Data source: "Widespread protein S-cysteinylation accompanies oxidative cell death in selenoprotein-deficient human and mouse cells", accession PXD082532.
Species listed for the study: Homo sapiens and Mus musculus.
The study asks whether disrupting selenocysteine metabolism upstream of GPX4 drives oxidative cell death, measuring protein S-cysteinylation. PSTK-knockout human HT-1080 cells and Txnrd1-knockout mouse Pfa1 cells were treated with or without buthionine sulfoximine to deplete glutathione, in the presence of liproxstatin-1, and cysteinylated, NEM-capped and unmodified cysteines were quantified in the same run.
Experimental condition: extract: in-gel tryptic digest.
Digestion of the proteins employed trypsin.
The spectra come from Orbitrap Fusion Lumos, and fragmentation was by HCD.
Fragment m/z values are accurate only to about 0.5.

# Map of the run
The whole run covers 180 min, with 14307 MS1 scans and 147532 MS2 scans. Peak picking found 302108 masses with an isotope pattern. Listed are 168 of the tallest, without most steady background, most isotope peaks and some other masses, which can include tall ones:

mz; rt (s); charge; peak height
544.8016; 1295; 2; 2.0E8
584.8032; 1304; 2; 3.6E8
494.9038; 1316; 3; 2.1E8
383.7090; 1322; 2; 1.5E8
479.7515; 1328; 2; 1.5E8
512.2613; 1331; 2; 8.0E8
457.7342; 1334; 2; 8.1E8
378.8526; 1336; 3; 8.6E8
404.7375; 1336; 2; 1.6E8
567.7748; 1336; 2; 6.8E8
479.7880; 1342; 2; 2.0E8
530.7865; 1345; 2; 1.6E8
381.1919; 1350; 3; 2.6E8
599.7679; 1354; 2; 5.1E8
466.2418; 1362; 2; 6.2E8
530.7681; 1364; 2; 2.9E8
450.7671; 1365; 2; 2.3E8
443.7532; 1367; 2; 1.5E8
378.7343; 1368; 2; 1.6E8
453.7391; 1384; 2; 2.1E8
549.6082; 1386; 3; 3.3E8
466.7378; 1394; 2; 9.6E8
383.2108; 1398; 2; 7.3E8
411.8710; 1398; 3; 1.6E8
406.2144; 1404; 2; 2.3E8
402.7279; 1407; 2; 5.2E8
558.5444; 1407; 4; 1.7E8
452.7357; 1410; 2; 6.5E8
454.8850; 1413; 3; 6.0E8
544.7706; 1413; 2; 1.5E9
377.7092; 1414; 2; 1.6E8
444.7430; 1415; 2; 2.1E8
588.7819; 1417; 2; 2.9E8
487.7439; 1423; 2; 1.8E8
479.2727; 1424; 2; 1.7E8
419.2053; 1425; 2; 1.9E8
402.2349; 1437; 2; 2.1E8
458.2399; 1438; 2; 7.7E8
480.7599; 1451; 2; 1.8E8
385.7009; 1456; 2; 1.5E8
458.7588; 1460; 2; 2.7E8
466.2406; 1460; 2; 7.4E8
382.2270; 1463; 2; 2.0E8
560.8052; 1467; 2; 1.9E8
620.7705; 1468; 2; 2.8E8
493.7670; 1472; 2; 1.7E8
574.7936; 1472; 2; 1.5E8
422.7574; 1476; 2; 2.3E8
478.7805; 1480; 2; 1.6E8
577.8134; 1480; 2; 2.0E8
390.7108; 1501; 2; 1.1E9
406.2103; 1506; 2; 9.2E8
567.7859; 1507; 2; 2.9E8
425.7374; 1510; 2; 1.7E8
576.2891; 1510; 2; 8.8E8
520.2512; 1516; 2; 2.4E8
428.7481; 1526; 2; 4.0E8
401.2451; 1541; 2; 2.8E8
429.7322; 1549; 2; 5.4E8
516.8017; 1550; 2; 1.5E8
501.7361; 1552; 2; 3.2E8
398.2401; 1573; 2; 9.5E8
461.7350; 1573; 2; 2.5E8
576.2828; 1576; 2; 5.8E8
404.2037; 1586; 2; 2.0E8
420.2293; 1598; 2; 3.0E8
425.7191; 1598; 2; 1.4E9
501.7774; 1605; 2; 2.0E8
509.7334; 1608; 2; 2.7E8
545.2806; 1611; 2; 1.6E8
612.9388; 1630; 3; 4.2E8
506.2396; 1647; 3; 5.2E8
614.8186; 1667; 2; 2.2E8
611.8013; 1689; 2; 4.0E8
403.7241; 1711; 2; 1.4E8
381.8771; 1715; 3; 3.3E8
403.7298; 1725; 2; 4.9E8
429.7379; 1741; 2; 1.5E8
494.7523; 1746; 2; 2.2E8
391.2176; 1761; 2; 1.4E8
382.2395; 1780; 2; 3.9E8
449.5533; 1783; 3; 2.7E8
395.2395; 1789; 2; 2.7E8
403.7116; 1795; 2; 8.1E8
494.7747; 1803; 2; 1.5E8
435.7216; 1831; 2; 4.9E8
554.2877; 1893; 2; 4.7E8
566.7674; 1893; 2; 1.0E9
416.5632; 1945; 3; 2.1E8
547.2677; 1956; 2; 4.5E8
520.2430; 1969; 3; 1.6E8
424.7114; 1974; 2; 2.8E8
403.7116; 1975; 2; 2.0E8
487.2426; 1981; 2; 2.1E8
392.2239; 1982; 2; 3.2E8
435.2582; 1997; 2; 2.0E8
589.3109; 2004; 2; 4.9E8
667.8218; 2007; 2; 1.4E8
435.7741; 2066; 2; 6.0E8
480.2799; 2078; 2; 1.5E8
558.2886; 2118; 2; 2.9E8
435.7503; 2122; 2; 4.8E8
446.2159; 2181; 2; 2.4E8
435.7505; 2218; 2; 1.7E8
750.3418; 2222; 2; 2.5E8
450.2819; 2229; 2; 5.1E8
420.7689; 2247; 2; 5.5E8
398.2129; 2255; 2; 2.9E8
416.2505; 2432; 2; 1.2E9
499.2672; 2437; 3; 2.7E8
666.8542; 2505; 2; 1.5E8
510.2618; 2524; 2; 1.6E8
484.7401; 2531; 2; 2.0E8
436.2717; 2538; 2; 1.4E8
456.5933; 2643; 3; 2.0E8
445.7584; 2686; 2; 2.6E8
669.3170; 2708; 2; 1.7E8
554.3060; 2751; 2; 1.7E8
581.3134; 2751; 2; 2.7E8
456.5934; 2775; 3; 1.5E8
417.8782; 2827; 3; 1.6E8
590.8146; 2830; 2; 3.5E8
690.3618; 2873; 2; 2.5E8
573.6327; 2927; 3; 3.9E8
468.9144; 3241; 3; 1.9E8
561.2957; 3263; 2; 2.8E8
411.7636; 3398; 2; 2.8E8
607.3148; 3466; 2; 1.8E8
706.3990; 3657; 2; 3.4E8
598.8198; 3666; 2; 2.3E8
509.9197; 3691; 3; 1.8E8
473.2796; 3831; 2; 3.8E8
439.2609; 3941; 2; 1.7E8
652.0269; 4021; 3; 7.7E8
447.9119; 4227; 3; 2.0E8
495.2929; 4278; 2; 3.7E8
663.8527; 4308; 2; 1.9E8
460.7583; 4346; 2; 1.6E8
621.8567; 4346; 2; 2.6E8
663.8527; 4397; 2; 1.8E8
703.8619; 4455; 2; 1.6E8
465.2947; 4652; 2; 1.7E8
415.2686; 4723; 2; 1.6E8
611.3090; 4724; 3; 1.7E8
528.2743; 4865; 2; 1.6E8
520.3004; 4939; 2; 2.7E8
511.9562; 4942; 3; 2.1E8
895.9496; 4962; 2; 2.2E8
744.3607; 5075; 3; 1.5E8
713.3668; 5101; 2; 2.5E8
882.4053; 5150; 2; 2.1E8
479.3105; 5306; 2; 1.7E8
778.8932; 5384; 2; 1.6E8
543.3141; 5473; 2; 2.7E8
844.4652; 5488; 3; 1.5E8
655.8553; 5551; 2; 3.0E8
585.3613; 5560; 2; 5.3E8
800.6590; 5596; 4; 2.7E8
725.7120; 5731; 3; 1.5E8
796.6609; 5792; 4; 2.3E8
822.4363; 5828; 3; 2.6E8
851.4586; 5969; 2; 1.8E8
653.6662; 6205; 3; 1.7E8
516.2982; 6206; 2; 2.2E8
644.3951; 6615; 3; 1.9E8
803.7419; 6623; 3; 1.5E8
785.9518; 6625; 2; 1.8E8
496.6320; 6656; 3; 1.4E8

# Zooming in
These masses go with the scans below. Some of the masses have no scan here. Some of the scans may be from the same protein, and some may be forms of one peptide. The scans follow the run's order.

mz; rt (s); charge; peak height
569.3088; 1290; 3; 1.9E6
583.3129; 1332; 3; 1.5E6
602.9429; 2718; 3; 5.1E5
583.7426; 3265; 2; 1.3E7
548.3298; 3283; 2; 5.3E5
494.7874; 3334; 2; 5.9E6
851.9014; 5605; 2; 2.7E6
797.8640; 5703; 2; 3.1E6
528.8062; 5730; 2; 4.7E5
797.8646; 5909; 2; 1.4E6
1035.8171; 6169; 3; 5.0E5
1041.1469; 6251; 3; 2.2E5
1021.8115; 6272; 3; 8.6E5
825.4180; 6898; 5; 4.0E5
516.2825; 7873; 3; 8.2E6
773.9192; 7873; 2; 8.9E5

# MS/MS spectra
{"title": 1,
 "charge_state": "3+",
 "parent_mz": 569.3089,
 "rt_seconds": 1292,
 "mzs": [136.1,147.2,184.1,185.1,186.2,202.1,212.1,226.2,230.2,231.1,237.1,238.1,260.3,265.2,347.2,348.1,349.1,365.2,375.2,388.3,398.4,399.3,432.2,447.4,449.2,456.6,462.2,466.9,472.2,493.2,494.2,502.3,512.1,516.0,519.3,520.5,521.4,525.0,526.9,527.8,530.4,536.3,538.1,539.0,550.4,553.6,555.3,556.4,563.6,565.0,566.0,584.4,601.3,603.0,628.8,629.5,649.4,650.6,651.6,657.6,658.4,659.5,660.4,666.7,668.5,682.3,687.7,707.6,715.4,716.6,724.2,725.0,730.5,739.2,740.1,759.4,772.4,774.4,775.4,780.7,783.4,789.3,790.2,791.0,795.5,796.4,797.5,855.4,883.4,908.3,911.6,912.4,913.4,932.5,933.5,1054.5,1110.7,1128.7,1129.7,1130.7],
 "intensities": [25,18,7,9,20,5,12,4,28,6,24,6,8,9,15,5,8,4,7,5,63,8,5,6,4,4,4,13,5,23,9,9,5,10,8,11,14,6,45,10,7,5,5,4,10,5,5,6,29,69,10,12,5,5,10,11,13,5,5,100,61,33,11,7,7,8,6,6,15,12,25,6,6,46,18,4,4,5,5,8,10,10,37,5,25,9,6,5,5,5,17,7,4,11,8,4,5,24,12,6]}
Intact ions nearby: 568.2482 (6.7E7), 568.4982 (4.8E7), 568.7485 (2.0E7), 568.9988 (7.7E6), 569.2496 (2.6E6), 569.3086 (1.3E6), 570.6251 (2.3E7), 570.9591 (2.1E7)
Assignment: GATYGKPVHHGVNQLK
Confidence in the match: firm
Next best: none
From: Large ribosomal subunit protein eL15 (RPL15, P61313, Homo sapiens)
Fragment matches: 136.1 immonium Y | 147.2 y1 | 212.1 b3-H2O | 230.2 b3 | 260.3 y2 | 388.3 y3 | 398.4 y7²⁺ | 466.9 y8²⁺ | 493.2 y13³⁺ | 502.3 y4 | 516.0 b10-H2O²⁺ | 526.9 y14³⁺ | 550.4 y15³⁺ or a6 | 563.6 prec-H2O³⁺ | 565.0 y10²⁺ | 584.4 y5-NH3 | 601.3 y5 | 603.0 b12²⁺ | 657.6 y12²⁺ | 724.2 b14²⁺ | 739.2 y13²⁺ | 774.4 b8 | 780.7 b15²⁺ or y14-H2O²⁺ | 795.5 y7 | 796.4 y7+i | 911.6 b9 | 912.4 b9+i | 932.5 y8 | 933.5 y8+i | 1128.7 y10 | 1129.7 y10+i

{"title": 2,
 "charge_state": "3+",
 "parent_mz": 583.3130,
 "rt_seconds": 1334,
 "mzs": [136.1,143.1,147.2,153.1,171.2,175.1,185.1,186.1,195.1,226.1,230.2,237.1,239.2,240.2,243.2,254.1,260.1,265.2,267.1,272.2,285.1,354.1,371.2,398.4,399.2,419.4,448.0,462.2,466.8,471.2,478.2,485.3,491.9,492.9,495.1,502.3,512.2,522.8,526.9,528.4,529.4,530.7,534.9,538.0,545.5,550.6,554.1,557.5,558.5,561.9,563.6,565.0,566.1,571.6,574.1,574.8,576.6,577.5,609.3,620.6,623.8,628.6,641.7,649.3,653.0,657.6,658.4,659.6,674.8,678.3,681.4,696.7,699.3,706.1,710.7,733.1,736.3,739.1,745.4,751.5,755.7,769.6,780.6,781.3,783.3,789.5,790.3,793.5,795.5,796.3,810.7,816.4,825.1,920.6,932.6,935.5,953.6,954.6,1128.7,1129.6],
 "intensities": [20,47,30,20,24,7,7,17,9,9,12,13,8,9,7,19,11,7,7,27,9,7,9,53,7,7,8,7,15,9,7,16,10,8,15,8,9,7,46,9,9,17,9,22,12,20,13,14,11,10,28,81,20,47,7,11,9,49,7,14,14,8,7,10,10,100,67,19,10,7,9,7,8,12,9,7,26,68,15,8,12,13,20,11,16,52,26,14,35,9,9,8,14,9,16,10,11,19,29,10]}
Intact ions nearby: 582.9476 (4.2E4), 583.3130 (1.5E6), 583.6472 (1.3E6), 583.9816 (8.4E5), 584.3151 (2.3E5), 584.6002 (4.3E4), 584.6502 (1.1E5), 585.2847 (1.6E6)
Compared with scan 1, the neutral mass is about 42.01 Da heavier. Shared peaks include that scan's y7²⁺, y8, y8²⁺, y10, y10²⁺, y12²⁺, y13²⁺ and y14³⁺. Moved by the same mass, divided by the ion's charge: that scan's b3 to 272.2, b8 to 816.4, b9 to 953.6, b12²⁺ to 623.8.
Assignment: [Acetyl]-GATYGKPVHHGVNQLK
Confidence in the match: good
Next best: none
From: Large ribosomal subunit protein eL15 (RPL15, P61313, Homo sapiens)
Fragment matches: 136.1 immonium Y | 143.1 a2 | 147.2 y1 | 171.2 b2 | 260.1 y2 | 272.2 b3 | 398.4 y7²⁺ | 466.8 y8²⁺ | 485.3 y4-NH3 | 502.3 y4 | 526.9 y14³⁺ | 565.0 y10²⁺ | 577.5 prec-H2O³⁺ | 623.8 b12²⁺ | 657.6 y12²⁺ | 658.4 y6 | 659.6 y6+i | 699.3 b7-H2O | 739.1 y13²⁺ | 789.5 y14²⁺ | 795.5 y7 | 796.3 y7+i | 816.4 b8 | 825.1 y15²⁺ | 932.6 y8 | 935.5 b9-H2O | 953.6 b9 | 1128.7 y10 | 1129.6 y10+i

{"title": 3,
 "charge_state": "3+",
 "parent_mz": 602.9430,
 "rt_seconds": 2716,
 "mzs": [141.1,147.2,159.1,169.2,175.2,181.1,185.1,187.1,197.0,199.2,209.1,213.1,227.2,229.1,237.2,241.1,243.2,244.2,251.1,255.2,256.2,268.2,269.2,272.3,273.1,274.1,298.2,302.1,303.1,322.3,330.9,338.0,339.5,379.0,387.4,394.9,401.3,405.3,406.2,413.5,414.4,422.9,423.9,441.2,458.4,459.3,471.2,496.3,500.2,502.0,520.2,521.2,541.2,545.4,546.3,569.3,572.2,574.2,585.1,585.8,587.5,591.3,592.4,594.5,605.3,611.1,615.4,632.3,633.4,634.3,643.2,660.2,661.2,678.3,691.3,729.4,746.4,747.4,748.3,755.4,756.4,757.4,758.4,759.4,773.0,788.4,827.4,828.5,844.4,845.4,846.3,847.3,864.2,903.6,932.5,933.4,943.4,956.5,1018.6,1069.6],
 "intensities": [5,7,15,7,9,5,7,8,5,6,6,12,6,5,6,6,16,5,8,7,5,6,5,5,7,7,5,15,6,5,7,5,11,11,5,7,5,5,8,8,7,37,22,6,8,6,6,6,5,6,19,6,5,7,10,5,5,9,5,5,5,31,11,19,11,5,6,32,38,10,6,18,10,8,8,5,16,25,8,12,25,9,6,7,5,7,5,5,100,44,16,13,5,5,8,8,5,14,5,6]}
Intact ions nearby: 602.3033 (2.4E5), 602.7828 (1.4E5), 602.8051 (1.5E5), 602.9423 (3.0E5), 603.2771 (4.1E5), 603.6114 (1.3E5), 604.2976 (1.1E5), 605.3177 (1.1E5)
Assignment: [Delta:H(2)C(2)]-TDYNASVSVPDSSGPER
Confidence in the match: fair
Next best: none
From: Heterogeneous nuclear ribonucleoprotein K (HNRNPK, P61978, Homo sapiens), if the peptide is right
Fragment matches: 175.2 y1 | 243.2 b2 | 401.3 y3 | 406.2 b3 | 422.9 y8²⁺ | 520.2 b4 | 521.2 b4+i | 574.2 b5-NH3 | 591.3 b5 | 592.4 b5+i | 632.3 y6 | 660.2 b6-H2O | 661.2 b6-H2O+i | 678.3 b6 | 747.4 y7 | 748.3 y7+i | 759.4 b7-H2O | 844.4 y8 | 845.4 y8+i | 943.4 y9

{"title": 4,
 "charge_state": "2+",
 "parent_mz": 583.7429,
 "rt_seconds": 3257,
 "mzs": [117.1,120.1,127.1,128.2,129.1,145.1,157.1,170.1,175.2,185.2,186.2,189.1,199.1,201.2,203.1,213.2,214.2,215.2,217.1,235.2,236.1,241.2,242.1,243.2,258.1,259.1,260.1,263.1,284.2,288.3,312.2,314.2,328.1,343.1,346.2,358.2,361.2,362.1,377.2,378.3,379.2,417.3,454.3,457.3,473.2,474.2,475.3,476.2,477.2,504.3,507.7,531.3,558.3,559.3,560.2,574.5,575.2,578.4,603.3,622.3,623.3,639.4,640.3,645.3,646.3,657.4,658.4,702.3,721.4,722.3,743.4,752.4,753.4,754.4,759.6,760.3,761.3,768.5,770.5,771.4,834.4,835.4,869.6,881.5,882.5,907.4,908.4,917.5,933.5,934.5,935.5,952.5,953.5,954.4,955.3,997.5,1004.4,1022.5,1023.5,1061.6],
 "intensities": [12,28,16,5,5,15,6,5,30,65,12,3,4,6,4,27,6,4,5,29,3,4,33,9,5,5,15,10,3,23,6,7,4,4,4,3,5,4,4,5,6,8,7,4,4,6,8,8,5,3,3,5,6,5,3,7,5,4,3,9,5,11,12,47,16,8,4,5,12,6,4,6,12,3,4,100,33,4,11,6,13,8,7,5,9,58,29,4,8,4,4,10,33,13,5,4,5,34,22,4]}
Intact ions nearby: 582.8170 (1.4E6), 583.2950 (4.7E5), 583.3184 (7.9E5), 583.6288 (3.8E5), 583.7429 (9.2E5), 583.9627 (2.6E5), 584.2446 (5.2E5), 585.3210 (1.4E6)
Assignment: GSDFDC[Nethylmaleimide]ELR
Confidence in the match: firm
Next best: none
From: Heterogeneous nuclear ribonucleoprotein K (HNRNPK, P61978, Homo sapiens)
Fragment matches: 117.1 a2 | 120.1 immonium F | 127.1 b2-H2O | 145.1 b2 | 157.1 y1-H2O | 175.2 y1 | 242.1 b3-H2O | 260.1 b3 | 288.3 y2 | 379.2 a4 | 417.3 y3 | 645.3 y4 | 646.3 y4+i | 743.4 y5-NH3 | 760.3 y5 | 761.3 y5+i | 907.4 y6 | 908.4 y6+i | 1004.4 y7-H2O | 1022.5 y7 | 1023.5 y7+i

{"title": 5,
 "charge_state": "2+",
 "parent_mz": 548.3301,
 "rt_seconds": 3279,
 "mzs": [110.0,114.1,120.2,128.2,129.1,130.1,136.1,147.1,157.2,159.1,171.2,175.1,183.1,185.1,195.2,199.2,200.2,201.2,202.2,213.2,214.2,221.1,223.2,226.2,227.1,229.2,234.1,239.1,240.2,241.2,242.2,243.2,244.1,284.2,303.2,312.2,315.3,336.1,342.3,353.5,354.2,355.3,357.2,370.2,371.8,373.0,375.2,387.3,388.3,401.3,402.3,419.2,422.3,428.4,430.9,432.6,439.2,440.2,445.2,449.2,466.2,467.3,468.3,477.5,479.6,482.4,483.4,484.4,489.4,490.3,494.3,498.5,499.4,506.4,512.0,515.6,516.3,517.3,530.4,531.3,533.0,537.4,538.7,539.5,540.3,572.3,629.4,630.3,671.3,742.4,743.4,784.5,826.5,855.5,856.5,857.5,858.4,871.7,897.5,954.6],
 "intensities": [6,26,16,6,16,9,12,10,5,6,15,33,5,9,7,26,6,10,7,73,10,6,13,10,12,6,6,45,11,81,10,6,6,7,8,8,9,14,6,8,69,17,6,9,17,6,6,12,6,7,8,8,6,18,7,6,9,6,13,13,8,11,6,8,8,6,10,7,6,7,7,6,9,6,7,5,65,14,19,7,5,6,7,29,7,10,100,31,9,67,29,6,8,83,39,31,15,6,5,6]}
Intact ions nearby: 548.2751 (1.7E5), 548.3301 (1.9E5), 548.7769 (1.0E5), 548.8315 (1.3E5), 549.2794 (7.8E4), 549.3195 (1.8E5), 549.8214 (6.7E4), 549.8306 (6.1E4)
Assignment: [Acetyl]-VVLIGGKPDR
Confidence in the match: fair
Next best: none
From: Heterogeneous nuclear ribonucleoprotein K (HNRNPK, P61978, Homo sapiens), if the peptide is right
Fragment matches: 114.1 a1 | 157.2 y1-H2O | 175.1 y1 | 213.2 a2 | 223.2 b2-H2O | 241.2 b2 | 315.3 y6²⁺ | 336.1 b3-H2O | 354.2 b3 | 355.3 b3+i | 370.2 y3-NH3 | 371.8 y7²⁺ | 387.3 y3 | 428.4 y8²⁺ | 467.3 b4 | 506.4 b5-H2O | 539.5 prec-H2O²⁺ | 572.3 y5 | 629.4 y6 | 630.3 y6+i | 742.4 y7 | 743.4 y7+i | 855.5 y8 | 856.5 y8+i | 954.6 y9

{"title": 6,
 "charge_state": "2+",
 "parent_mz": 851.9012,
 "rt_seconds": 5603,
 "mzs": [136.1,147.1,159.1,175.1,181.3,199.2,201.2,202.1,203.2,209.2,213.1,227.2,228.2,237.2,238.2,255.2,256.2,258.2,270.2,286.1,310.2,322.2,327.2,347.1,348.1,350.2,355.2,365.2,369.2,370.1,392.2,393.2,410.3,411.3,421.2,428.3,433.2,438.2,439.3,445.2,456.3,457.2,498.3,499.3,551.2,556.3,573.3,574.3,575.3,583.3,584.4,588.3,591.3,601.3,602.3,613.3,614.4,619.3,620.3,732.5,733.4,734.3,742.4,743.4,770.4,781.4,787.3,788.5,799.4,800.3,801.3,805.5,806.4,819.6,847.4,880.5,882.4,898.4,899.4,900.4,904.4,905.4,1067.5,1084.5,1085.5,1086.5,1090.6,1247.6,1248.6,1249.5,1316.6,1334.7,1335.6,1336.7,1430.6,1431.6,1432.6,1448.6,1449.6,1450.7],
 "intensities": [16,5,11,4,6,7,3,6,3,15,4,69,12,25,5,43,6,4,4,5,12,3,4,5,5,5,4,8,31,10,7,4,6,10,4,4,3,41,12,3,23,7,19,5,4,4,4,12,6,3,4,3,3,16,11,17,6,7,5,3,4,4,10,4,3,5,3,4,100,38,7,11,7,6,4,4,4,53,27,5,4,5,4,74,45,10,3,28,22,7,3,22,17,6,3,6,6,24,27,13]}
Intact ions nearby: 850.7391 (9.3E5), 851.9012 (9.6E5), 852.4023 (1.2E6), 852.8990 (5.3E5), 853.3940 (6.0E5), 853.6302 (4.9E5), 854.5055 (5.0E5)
Assignment: [Acetyl]-VLNSYWVGEDSTYK
Confidence in the match: tentative
Next best: none
From: Large ribosomal subunit protein eL15 (RPL15, P61313, Homo sapiens), if the peptide is right
Fragment matches: 136.1 immonium Y | 147.1 y1 | 159.1 immonium W | 227.2 a2 | 237.2 b2-H2O | 255.2 b2 | 310.2 y2 | 369.2 b3 | 370.1 b3+i | 411.3 y3 | 428.3 a4 | 438.2 b4-H2O | 456.3 b4 | 457.2 b4+i | 498.3 y4 | 499.3 y4+i | 591.3 a5 | 601.3 b5-H2O | 613.3 y5 | 614.4 y5+i | 619.3 b5 | 742.4 y6 | 743.4 y6+i | 787.3 b6-H2O | 788.5 b6-NH3 | 799.4 y7 | 800.3 y7+i | 805.5 b6 | 806.4 b6+i | 880.5 y8-H2O | 898.4 y8 | 899.4 y8+i | 904.4 b7 | 1067.5 y9-NH3 | 1084.5 y9 | 1085.5 y9+i | 1090.6 b9 | 1247.6 y10 | 1248.6 y10+i | 1316.6 y11-H2O | 1334.7 y11 | 1335.6 y11+i | 1430.6 y12-H2O | 1431.6 y12-NH3 | 1432.6 y12-NH3+i | 1448.6 y12

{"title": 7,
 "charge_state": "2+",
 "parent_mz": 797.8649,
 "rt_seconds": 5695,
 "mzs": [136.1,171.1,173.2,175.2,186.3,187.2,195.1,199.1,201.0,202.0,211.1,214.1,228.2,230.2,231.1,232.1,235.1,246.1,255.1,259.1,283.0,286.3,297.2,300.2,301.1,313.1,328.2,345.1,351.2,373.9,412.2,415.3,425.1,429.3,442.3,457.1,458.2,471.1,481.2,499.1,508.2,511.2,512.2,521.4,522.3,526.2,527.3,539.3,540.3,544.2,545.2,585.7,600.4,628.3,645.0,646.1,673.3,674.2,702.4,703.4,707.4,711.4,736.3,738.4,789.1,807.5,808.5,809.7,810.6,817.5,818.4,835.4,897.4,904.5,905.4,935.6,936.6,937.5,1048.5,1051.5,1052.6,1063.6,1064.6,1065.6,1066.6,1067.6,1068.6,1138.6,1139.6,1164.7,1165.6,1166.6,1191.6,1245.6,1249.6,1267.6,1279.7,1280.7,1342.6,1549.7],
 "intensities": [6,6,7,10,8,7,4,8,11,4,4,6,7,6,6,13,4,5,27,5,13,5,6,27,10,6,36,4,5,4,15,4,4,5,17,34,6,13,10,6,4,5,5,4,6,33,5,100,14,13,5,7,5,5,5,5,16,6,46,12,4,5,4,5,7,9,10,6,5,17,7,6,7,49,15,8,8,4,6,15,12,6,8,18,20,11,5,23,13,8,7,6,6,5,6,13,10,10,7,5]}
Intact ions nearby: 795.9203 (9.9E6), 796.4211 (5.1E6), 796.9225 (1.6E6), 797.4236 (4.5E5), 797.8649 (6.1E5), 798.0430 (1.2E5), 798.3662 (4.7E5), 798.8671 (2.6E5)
Assignment: C[Nethylmaleimide]VESFSDYPPLGR
Confidence in the match: firm
Next best: none
From: Elongation factor 1-alpha 1 (EEF1A1, P68104, Homo sapiens) (or a close relative)
Fragment matches: 136.1 immonium Y | 175.2 y1 | 201.0 a1 | 214.1 y2-H2O | 232.1 y2 | 300.2 a2 | 328.2 b2 | 345.1 y3 | 429.3 a3 | 442.3 y4 | 457.1 b3 | 458.2 b3+i | 521.4 y5-H2O | 522.3 y5-NH3 | 526.2 b4-H2O or y9²⁺ | 539.3 y5 | 540.3 y5+i | 544.2 b4 | 545.2 b4+i | 673.3 b5-H2O | 674.2 b5-H2O+i | 702.4 y6 | 703.4 y6+i | 817.5 y7 | 818.4 y7+i | 904.5 y8 | 905.4 y8+i | 1051.5 y9 | 1052.6 y9+i | 1138.6 y10 | 1139.6 y10+i | 1249.6 y11-H2O | 1267.6 y11

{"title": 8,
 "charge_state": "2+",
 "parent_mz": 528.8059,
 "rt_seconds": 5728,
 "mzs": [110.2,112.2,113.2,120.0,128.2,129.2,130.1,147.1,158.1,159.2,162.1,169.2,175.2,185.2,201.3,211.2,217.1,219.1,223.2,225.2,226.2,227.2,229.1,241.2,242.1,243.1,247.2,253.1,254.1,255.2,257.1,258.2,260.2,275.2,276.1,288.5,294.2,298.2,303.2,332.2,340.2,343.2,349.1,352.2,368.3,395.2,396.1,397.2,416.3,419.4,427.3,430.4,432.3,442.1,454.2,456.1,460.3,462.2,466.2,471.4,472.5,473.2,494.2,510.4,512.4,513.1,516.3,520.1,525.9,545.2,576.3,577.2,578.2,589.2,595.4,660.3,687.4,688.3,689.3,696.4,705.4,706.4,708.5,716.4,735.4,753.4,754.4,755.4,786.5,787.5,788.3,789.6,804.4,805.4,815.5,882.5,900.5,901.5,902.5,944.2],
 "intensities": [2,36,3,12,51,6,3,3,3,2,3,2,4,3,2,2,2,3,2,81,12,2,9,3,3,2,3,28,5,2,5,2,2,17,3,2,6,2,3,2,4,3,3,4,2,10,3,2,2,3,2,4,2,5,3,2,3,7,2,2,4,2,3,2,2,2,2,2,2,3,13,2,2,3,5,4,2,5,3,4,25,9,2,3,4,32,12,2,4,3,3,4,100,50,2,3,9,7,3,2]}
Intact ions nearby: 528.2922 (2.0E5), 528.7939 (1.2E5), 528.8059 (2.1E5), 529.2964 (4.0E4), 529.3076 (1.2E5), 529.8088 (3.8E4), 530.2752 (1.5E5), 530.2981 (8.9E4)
Assignment: [Acetyl]-IPVSSDLKR
Confidence in the match: speculative
Next best: [Acetyl]-IPSVSDLKR [speculative]
The order of two neighbouring residues is in doubt.
Fragment matches (top candidate): 128.2 a1 | 158.1 y1-NH3 | 175.2 y1 | 225.2 a2 | 253.1 b2 | 303.2 y2 | 352.2 b3 | 416.3 y3 | 687.4 y6-H2O | 688.3 y6-NH3 | 689.3 y6-NH3+i | 705.4 y6 | 706.4 y6+i | 754.4 b7 | 755.4 b7+i | 786.5 y7-H2O | 804.4 y7 | 805.4 y7+i | 882.5 b8

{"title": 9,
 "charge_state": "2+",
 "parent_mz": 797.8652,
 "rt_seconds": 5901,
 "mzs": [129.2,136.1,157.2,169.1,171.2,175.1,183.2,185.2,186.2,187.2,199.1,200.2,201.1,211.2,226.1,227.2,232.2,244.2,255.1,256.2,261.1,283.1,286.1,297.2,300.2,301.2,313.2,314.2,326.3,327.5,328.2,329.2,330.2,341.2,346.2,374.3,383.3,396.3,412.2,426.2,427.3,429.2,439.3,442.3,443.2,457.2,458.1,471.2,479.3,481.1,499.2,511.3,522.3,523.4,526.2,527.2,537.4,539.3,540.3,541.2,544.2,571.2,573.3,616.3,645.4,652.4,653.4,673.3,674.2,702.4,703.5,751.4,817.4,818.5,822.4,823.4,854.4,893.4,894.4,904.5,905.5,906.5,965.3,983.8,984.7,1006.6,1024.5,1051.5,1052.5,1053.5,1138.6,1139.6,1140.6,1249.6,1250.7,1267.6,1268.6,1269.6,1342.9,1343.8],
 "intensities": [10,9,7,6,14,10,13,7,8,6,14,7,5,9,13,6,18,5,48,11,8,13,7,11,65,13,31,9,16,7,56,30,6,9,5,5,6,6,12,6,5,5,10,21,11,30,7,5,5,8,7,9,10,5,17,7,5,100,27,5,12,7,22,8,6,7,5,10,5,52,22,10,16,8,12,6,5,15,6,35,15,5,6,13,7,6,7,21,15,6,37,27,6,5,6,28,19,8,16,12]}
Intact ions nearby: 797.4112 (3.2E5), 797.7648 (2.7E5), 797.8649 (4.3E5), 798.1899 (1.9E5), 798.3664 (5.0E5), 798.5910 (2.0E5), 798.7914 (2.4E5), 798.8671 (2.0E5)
Same precursor as scan 7, but 3 min later. Recurring here: that scan's y4, y5, y6, y7, y8, y9, y10 and y11.
Assignment: C[Nethylmaleimide]VESFSDYPPLGR
Confidence in the match: firm
Next best: none
From: Elongation factor 1-alpha 1 (EEF1A1, P68104, Homo sapiens) (or a close relative)
Fragment matches: 136.1 immonium Y | 157.2 y1-H2O | 175.1 y1 | 232.2 y2 | 300.2 a2 | 328.2 b2 | 429.2 a3 | 439.3 b3-H2O | 442.3 y4 | 457.2 b3 | 458.1 b3+i | 522.3 y5-NH3 | 526.2 b4-H2O | 539.3 y5 | 540.3 y5+i | 544.2 b4 | 673.3 b5-H2O | 674.2 b5-H2O+i | 702.4 y6 | 703.5 y6+i | 817.4 y7 | 818.5 y7+i | 893.4 b7 | 894.4 b7+i | 904.5 y8 | 905.5 y8+i | 1051.5 y9 | 1052.5 y9+i | 1138.6 y10 | 1139.6 y10+i | 1249.6 y11-H2O | 1267.6 y11 | 1268.6 y11+i

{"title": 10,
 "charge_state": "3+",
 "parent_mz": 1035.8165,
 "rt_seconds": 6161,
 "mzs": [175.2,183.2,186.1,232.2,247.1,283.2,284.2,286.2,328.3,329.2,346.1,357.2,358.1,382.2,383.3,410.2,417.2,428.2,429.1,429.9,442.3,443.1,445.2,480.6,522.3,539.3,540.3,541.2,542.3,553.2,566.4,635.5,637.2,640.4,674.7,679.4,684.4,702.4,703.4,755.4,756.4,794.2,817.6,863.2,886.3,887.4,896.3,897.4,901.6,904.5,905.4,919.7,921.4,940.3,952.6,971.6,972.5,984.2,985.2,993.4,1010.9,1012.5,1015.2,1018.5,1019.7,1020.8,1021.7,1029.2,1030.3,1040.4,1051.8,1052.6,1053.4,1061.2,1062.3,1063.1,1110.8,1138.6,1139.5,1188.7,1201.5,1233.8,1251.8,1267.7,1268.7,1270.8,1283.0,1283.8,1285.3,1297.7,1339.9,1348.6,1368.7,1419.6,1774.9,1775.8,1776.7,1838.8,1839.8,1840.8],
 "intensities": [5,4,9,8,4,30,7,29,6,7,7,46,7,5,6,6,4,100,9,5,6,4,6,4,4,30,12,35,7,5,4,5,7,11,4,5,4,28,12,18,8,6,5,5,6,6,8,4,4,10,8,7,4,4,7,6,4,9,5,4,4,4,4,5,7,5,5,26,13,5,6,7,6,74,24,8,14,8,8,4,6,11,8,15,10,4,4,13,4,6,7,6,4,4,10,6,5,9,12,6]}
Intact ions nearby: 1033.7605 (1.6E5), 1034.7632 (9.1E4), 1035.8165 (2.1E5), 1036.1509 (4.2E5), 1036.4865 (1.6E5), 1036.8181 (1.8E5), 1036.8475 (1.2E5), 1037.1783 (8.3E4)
Relative to scan 9, the neutral mass is about 1510.71 Da heavier. Shared peaks include scan 9's y1, y2, y4, y5, y6, y7, y8 and y10.
Assignment: [Delta:H(2)C(2)]-SGDAAIVDMVPGKPM[Oxidation]C[Nethylmaleimide]VESFSDYPPLGR
Confidence in the match: good
Next best: none
From: Elongation factor 1-alpha 1 (EEF1A1, P68104, Homo sapiens) (or a close relative)
Fragment matches: 175.2 y1 | 232.2 y2 | 286.2 b3 | 328.3 y3-NH3 | 329.2 a4 | 357.2 b4 | 358.1 b4+i | 410.2 b5-H2O | 428.2 b5 | 429.1 b5+i | 442.3 y4 | 522.3 y5-NH3 | 539.3 y5 | 540.3 y5+i | 541.2 b6 | 542.3 b6+i | 640.4 b7 | 702.4 y6 | 703.4 y6+i | 755.4 b8 | 817.6 y7 | 904.5 y8 | 905.4 y8+i | 984.2 y16²⁺ | 1012.5 y17²⁺ | 1061.2 y18²⁺ | 1110.8 y19²⁺ | 1138.6 y10 | 1139.5 b12 | 1233.8 y21²⁺ | 1267.7 b13 or y11 | 1348.6 y12-H2O | 1838.8 y15 | 1839.8 y15+i

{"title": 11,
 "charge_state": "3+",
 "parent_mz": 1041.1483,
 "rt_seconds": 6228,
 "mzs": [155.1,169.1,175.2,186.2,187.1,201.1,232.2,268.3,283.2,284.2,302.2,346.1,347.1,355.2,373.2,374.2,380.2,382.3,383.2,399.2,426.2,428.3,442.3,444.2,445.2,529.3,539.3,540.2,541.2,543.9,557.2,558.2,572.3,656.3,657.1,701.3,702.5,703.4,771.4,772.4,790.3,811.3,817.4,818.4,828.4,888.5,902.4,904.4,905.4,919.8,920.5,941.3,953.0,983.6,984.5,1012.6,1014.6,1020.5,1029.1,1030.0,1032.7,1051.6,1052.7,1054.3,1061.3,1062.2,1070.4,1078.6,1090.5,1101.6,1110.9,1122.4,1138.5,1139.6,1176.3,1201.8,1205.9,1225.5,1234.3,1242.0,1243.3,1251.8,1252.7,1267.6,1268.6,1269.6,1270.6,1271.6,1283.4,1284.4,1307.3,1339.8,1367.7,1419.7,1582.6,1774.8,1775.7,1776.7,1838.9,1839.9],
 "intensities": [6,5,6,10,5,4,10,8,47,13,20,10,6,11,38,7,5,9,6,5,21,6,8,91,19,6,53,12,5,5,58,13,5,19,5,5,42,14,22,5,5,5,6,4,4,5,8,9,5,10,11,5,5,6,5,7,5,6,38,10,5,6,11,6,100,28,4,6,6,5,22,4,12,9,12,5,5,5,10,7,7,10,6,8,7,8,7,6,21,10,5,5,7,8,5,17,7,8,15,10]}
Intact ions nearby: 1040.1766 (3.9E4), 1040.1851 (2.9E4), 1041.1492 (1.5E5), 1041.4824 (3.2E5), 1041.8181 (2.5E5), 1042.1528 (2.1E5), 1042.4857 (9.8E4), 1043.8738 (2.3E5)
Against scan 10, this peptide measures about 16.00 Da heavier. Shared peaks include that scan's y6, y7, y8, y10, y15, y17²⁺, y18²⁺ and y19²⁺. Moved by the same mass: scan 10's b3 to 302.2, b4 to 373.2, b5 to 444.2, b6 to 557.2, b7 to 656.3.
Assignment: [Acetyl]-SGDAAIVDMVPGKPM[Oxidation]C[Nethylmaleimide]VESFSDYPPLGR
Confidence in the match: good
Next best: none
From: Elongation factor 1-alpha 1 (EEF1A1, P68104, Homo sapiens) (or a close relative)
Fragment matches: 169.1 b2-H2O | 175.2 y1 | 232.2 y2 | 302.2 b3 | 355.2 b4-H2O | 373.2 b4 | 374.2 b4+i | 426.2 b5-H2O | 442.3 y4 | 444.2 b5 | 445.2 b5+i | 539.3 y5 | 540.2 y5+i | 557.2 b6 | 558.2 b6+i | 656.3 b7 | 657.1 b7+i | 702.5 y6 | 703.4 y6+i | 771.4 b8 | 772.4 b8+i | 817.4 y7 | 902.4 b9 | 904.4 y8 | 905.4 y8+i | 919.8 y15²⁺ | 1012.6 y17²⁺ | 1051.6 y9 | 1061.3 y18²⁺ | 1110.9 y19²⁺ | 1138.5 y10 | 1139.6 y10+i | 1176.3 y20²⁺ | 1267.6 y11 | 1268.6 y11+i | 1283.4 y22²⁺ or b23-H2O²⁺ | 1339.8 y23²⁺ | 1838.9 y15 | 1839.9 y15+i

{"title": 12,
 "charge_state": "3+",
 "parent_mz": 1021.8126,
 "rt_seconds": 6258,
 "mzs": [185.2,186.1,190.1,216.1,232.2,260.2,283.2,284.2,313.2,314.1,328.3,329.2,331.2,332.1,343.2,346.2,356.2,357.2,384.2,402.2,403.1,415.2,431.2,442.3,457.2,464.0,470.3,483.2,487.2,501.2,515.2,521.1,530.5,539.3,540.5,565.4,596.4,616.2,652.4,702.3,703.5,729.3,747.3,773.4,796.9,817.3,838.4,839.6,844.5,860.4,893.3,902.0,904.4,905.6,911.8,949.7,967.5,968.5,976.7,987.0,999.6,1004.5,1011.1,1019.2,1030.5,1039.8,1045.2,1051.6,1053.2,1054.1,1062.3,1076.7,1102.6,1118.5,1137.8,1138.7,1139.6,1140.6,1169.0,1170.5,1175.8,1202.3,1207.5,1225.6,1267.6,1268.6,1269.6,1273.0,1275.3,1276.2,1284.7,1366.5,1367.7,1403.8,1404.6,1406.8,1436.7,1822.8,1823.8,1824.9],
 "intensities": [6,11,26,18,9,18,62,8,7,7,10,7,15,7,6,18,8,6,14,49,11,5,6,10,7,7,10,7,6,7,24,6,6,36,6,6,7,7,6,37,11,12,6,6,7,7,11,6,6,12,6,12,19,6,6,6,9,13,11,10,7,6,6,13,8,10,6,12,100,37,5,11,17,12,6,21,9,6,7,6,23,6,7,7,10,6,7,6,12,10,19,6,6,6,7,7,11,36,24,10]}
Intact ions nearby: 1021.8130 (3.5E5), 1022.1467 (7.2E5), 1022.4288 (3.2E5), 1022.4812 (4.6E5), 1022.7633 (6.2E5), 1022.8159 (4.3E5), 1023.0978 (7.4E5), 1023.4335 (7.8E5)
Relative to scan 9, this peptide measures about 1468.70 Da heavier. Shared peaks include scan 9's y2, y4, y5, y6, y8, y9, y10 and y11.
Assignment: SGDAAIVDMVPGKPMC[Nethylmaleimide]VESFSDYPPLGR
Confidence in the match: firm
Next best: none
From: Elongation factor 1-alpha 1 (EEF1A1, P68104, Homo sapiens) (or a close relative)
Fragment matches: 232.2 y2 | 260.2 b3 | 313.2 b4-H2O | 328.3 y3-NH3 | 331.2 b4 | 384.2 b5-H2O | 402.2 b5 | 403.1 b5+i | 442.3 y4 | 487.2 a6 | 515.2 b6 | 539.3 y5 | 596.4 b7-H2O | 702.3 y6 | 703.5 y6+i | 729.3 b8 | 860.4 b9 | 904.4 y8 | 905.6 y8+i | 1004.5 y17²⁺ | 1051.6 y9 | 1053.2 y18²⁺ | 1102.6 y19²⁺ | 1138.7 y10 | 1139.6 y10+i | 1225.6 y21²⁺ | 1267.6 y11 | 1268.6 y11+i | 1275.3 y22²⁺ | 1822.8 y15 | 1823.8 y15+i

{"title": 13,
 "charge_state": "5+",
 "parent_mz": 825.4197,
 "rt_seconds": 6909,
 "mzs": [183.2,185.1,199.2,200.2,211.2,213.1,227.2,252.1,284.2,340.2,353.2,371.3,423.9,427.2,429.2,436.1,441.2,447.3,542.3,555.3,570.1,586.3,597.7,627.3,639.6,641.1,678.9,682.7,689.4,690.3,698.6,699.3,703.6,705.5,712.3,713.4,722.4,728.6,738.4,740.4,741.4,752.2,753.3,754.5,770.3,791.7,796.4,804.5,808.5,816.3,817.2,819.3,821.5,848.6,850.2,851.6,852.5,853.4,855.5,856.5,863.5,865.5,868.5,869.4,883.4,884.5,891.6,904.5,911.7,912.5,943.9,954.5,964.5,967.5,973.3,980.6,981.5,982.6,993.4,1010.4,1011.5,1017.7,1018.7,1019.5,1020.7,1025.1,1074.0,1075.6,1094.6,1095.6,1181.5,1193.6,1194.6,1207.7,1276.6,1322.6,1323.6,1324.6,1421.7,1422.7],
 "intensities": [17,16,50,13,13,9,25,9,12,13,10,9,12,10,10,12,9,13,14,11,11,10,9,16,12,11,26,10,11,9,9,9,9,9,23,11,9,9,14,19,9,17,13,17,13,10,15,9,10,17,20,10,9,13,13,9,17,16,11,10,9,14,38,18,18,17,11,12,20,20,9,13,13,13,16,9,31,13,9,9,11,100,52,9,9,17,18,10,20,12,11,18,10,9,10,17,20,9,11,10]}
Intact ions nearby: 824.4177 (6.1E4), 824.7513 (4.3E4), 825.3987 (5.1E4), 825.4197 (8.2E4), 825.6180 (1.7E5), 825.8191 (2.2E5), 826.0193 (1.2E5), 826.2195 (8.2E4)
Assignment: IIPTLEEGLQLPSPTATSQLPLESDAVEC[Nethylmaleimide]LNYQHYK
Confidence in the match: firm
Next best: none
From: Heterogeneous nuclear ribonucleoprotein K (HNRNPK, P61978, Homo sapiens)
Fragment matches: 199.2 a2 | 227.2 b2 | 429.2 y3-H2O | 447.3 y3 | 738.4 y5 | 796.4 b7 | 804.5 y12²⁺ | 852.5 y6 | 1017.7 y16²⁺ | 1094.6 b10 | 1095.6 b10+i | 1181.5 y19²⁺ | 1193.6 y8 | 1194.6 y8+i | 1207.7 b11 | 1322.6 y9 | 1421.7 y10 | 1422.7 y10+i

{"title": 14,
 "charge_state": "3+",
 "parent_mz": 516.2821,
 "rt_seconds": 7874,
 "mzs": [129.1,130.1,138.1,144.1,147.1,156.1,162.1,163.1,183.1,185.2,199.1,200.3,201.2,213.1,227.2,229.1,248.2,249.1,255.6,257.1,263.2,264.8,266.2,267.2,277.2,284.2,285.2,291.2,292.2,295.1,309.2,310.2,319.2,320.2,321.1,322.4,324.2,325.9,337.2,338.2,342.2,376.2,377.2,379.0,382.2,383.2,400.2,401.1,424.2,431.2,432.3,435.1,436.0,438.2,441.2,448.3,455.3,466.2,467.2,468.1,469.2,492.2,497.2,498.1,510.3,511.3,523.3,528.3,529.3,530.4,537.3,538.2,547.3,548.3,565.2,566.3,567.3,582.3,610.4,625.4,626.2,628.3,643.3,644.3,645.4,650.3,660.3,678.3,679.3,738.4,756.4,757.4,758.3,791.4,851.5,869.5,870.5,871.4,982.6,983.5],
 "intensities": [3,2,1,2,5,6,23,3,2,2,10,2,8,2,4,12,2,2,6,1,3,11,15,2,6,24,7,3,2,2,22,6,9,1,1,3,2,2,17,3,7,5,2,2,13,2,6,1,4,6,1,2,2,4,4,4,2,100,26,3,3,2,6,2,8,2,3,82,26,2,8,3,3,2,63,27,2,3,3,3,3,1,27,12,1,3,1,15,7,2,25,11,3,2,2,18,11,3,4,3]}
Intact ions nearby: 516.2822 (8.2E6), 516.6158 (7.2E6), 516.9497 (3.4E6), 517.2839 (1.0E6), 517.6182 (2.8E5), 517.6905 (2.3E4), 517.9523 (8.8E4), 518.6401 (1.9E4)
Assignment: [Acetyl]-FFEVILIDPFHK
Confidence in the match: good
Next best: none
From: Large ribosomal subunit protein eL15 (RPL15, P61313, Homo sapiens)
Fragment matches: 129.1 y1-H2O | 147.1 y1 | 162.1 a1 | 264.8 y4²⁺ | 266.2 y2-H2O | 284.2 y2 | 309.2 a2 | 319.2 b2-H2O | 337.2 b2 | 431.2 y3 | 432.3 y3+i | 438.2 a3 | 466.2 b3 | 467.2 b3+i | 528.3 y4 | 529.3 y4+i | 537.3 a4 | 547.3 b4-H2O | 565.2 b4 | 566.3 b4+i | 625.4 y5-H2O | 643.3 y5 | 644.3 y5+i | 678.3 b5 | 756.4 y6 | 757.4 y6+i | 869.5 y7 | 870.5 y7+i | 982.6 y8 | 983.5 y8+i

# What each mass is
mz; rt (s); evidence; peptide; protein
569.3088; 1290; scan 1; GATYGKPVHHGVNQLK; RPL15
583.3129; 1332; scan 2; [Acetyl]-GATYGKPVHHGVNQLK; RPL15
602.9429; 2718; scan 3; [Delta:H(2)C(2)]-TDYNASVSVPDSSGPER (uncertain); HNRNPK, if the peptide is right
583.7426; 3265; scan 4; GSDFDC[Nethylmaleimide]ELR; HNRNPK
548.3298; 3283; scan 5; [Acetyl]-VVLIGGKPDR (uncertain); HNRNPK, if the peptide is right
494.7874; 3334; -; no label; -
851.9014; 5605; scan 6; [Acetyl]-VLNSYWVGEDSTYK (uncertain); RPL15, if the peptide is right
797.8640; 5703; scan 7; C[Nethylmaleimide]VESFSDYPPLGR; EEF1A1 (or a close relative)
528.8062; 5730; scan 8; [Acetyl]-IPVSSDLKR (only a guess); -
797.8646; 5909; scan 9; C[Nethylmaleimide]VESFSDYPPLGR; EEF1A1 (or a close relative)
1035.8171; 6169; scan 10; [Delta:H(2)C(2)]-SGDAAIVDMVPGKPM[Oxidation]C[Nethylmaleimide]VESFSDYPPLGR; EEF1A1 (or a close relative)
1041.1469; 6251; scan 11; [Acetyl]-SGDAAIVDMVPGKPM[Oxidation]C[Nethylmaleimide]VESFSDYPPLGR; EEF1A1 (or a close relative)
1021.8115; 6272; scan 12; SGDAAIVDMVPGKPMC[Nethylmaleimide]VESFSDYPPLGR; EEF1A1 (or a close relative)
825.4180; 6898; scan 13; IIPTLEEGLQLPSPTATSQLPLESDAVEC[Nethylmaleimide]LNYQHYK; HNRNPK
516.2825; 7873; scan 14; [Acetyl]-FFEVILIDPFHK; RPL15
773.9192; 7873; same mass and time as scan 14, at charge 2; [Acetyl]-FFEVILIDPFHK; RPL15

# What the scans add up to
- Scans 1, 2 and 14: 2 peptides of Large ribosomal subunit protein eL15 (RPL15, P61313, Homo sapiens). These scans cover residues 78-93 and 129-140 of its 204 residues. Scan 6 may belong here too.
- Scans 4 and 13: 2 peptides of Heterogeneous nuclear ribonucleoprotein K (HNRNPK, P61978, Homo sapiens). These scans cover residues 104-148 of its 463 residues. Scans 3 and 5 may belong here too.
- Scans 7, 9, 10, 11 and 12: 2 peptides of Elongation factor 1-alpha 1 (EEF1A1, P68104, Homo sapiens). These scans cover residues 396-423 of its 462 residues. Each could also come from a close relative.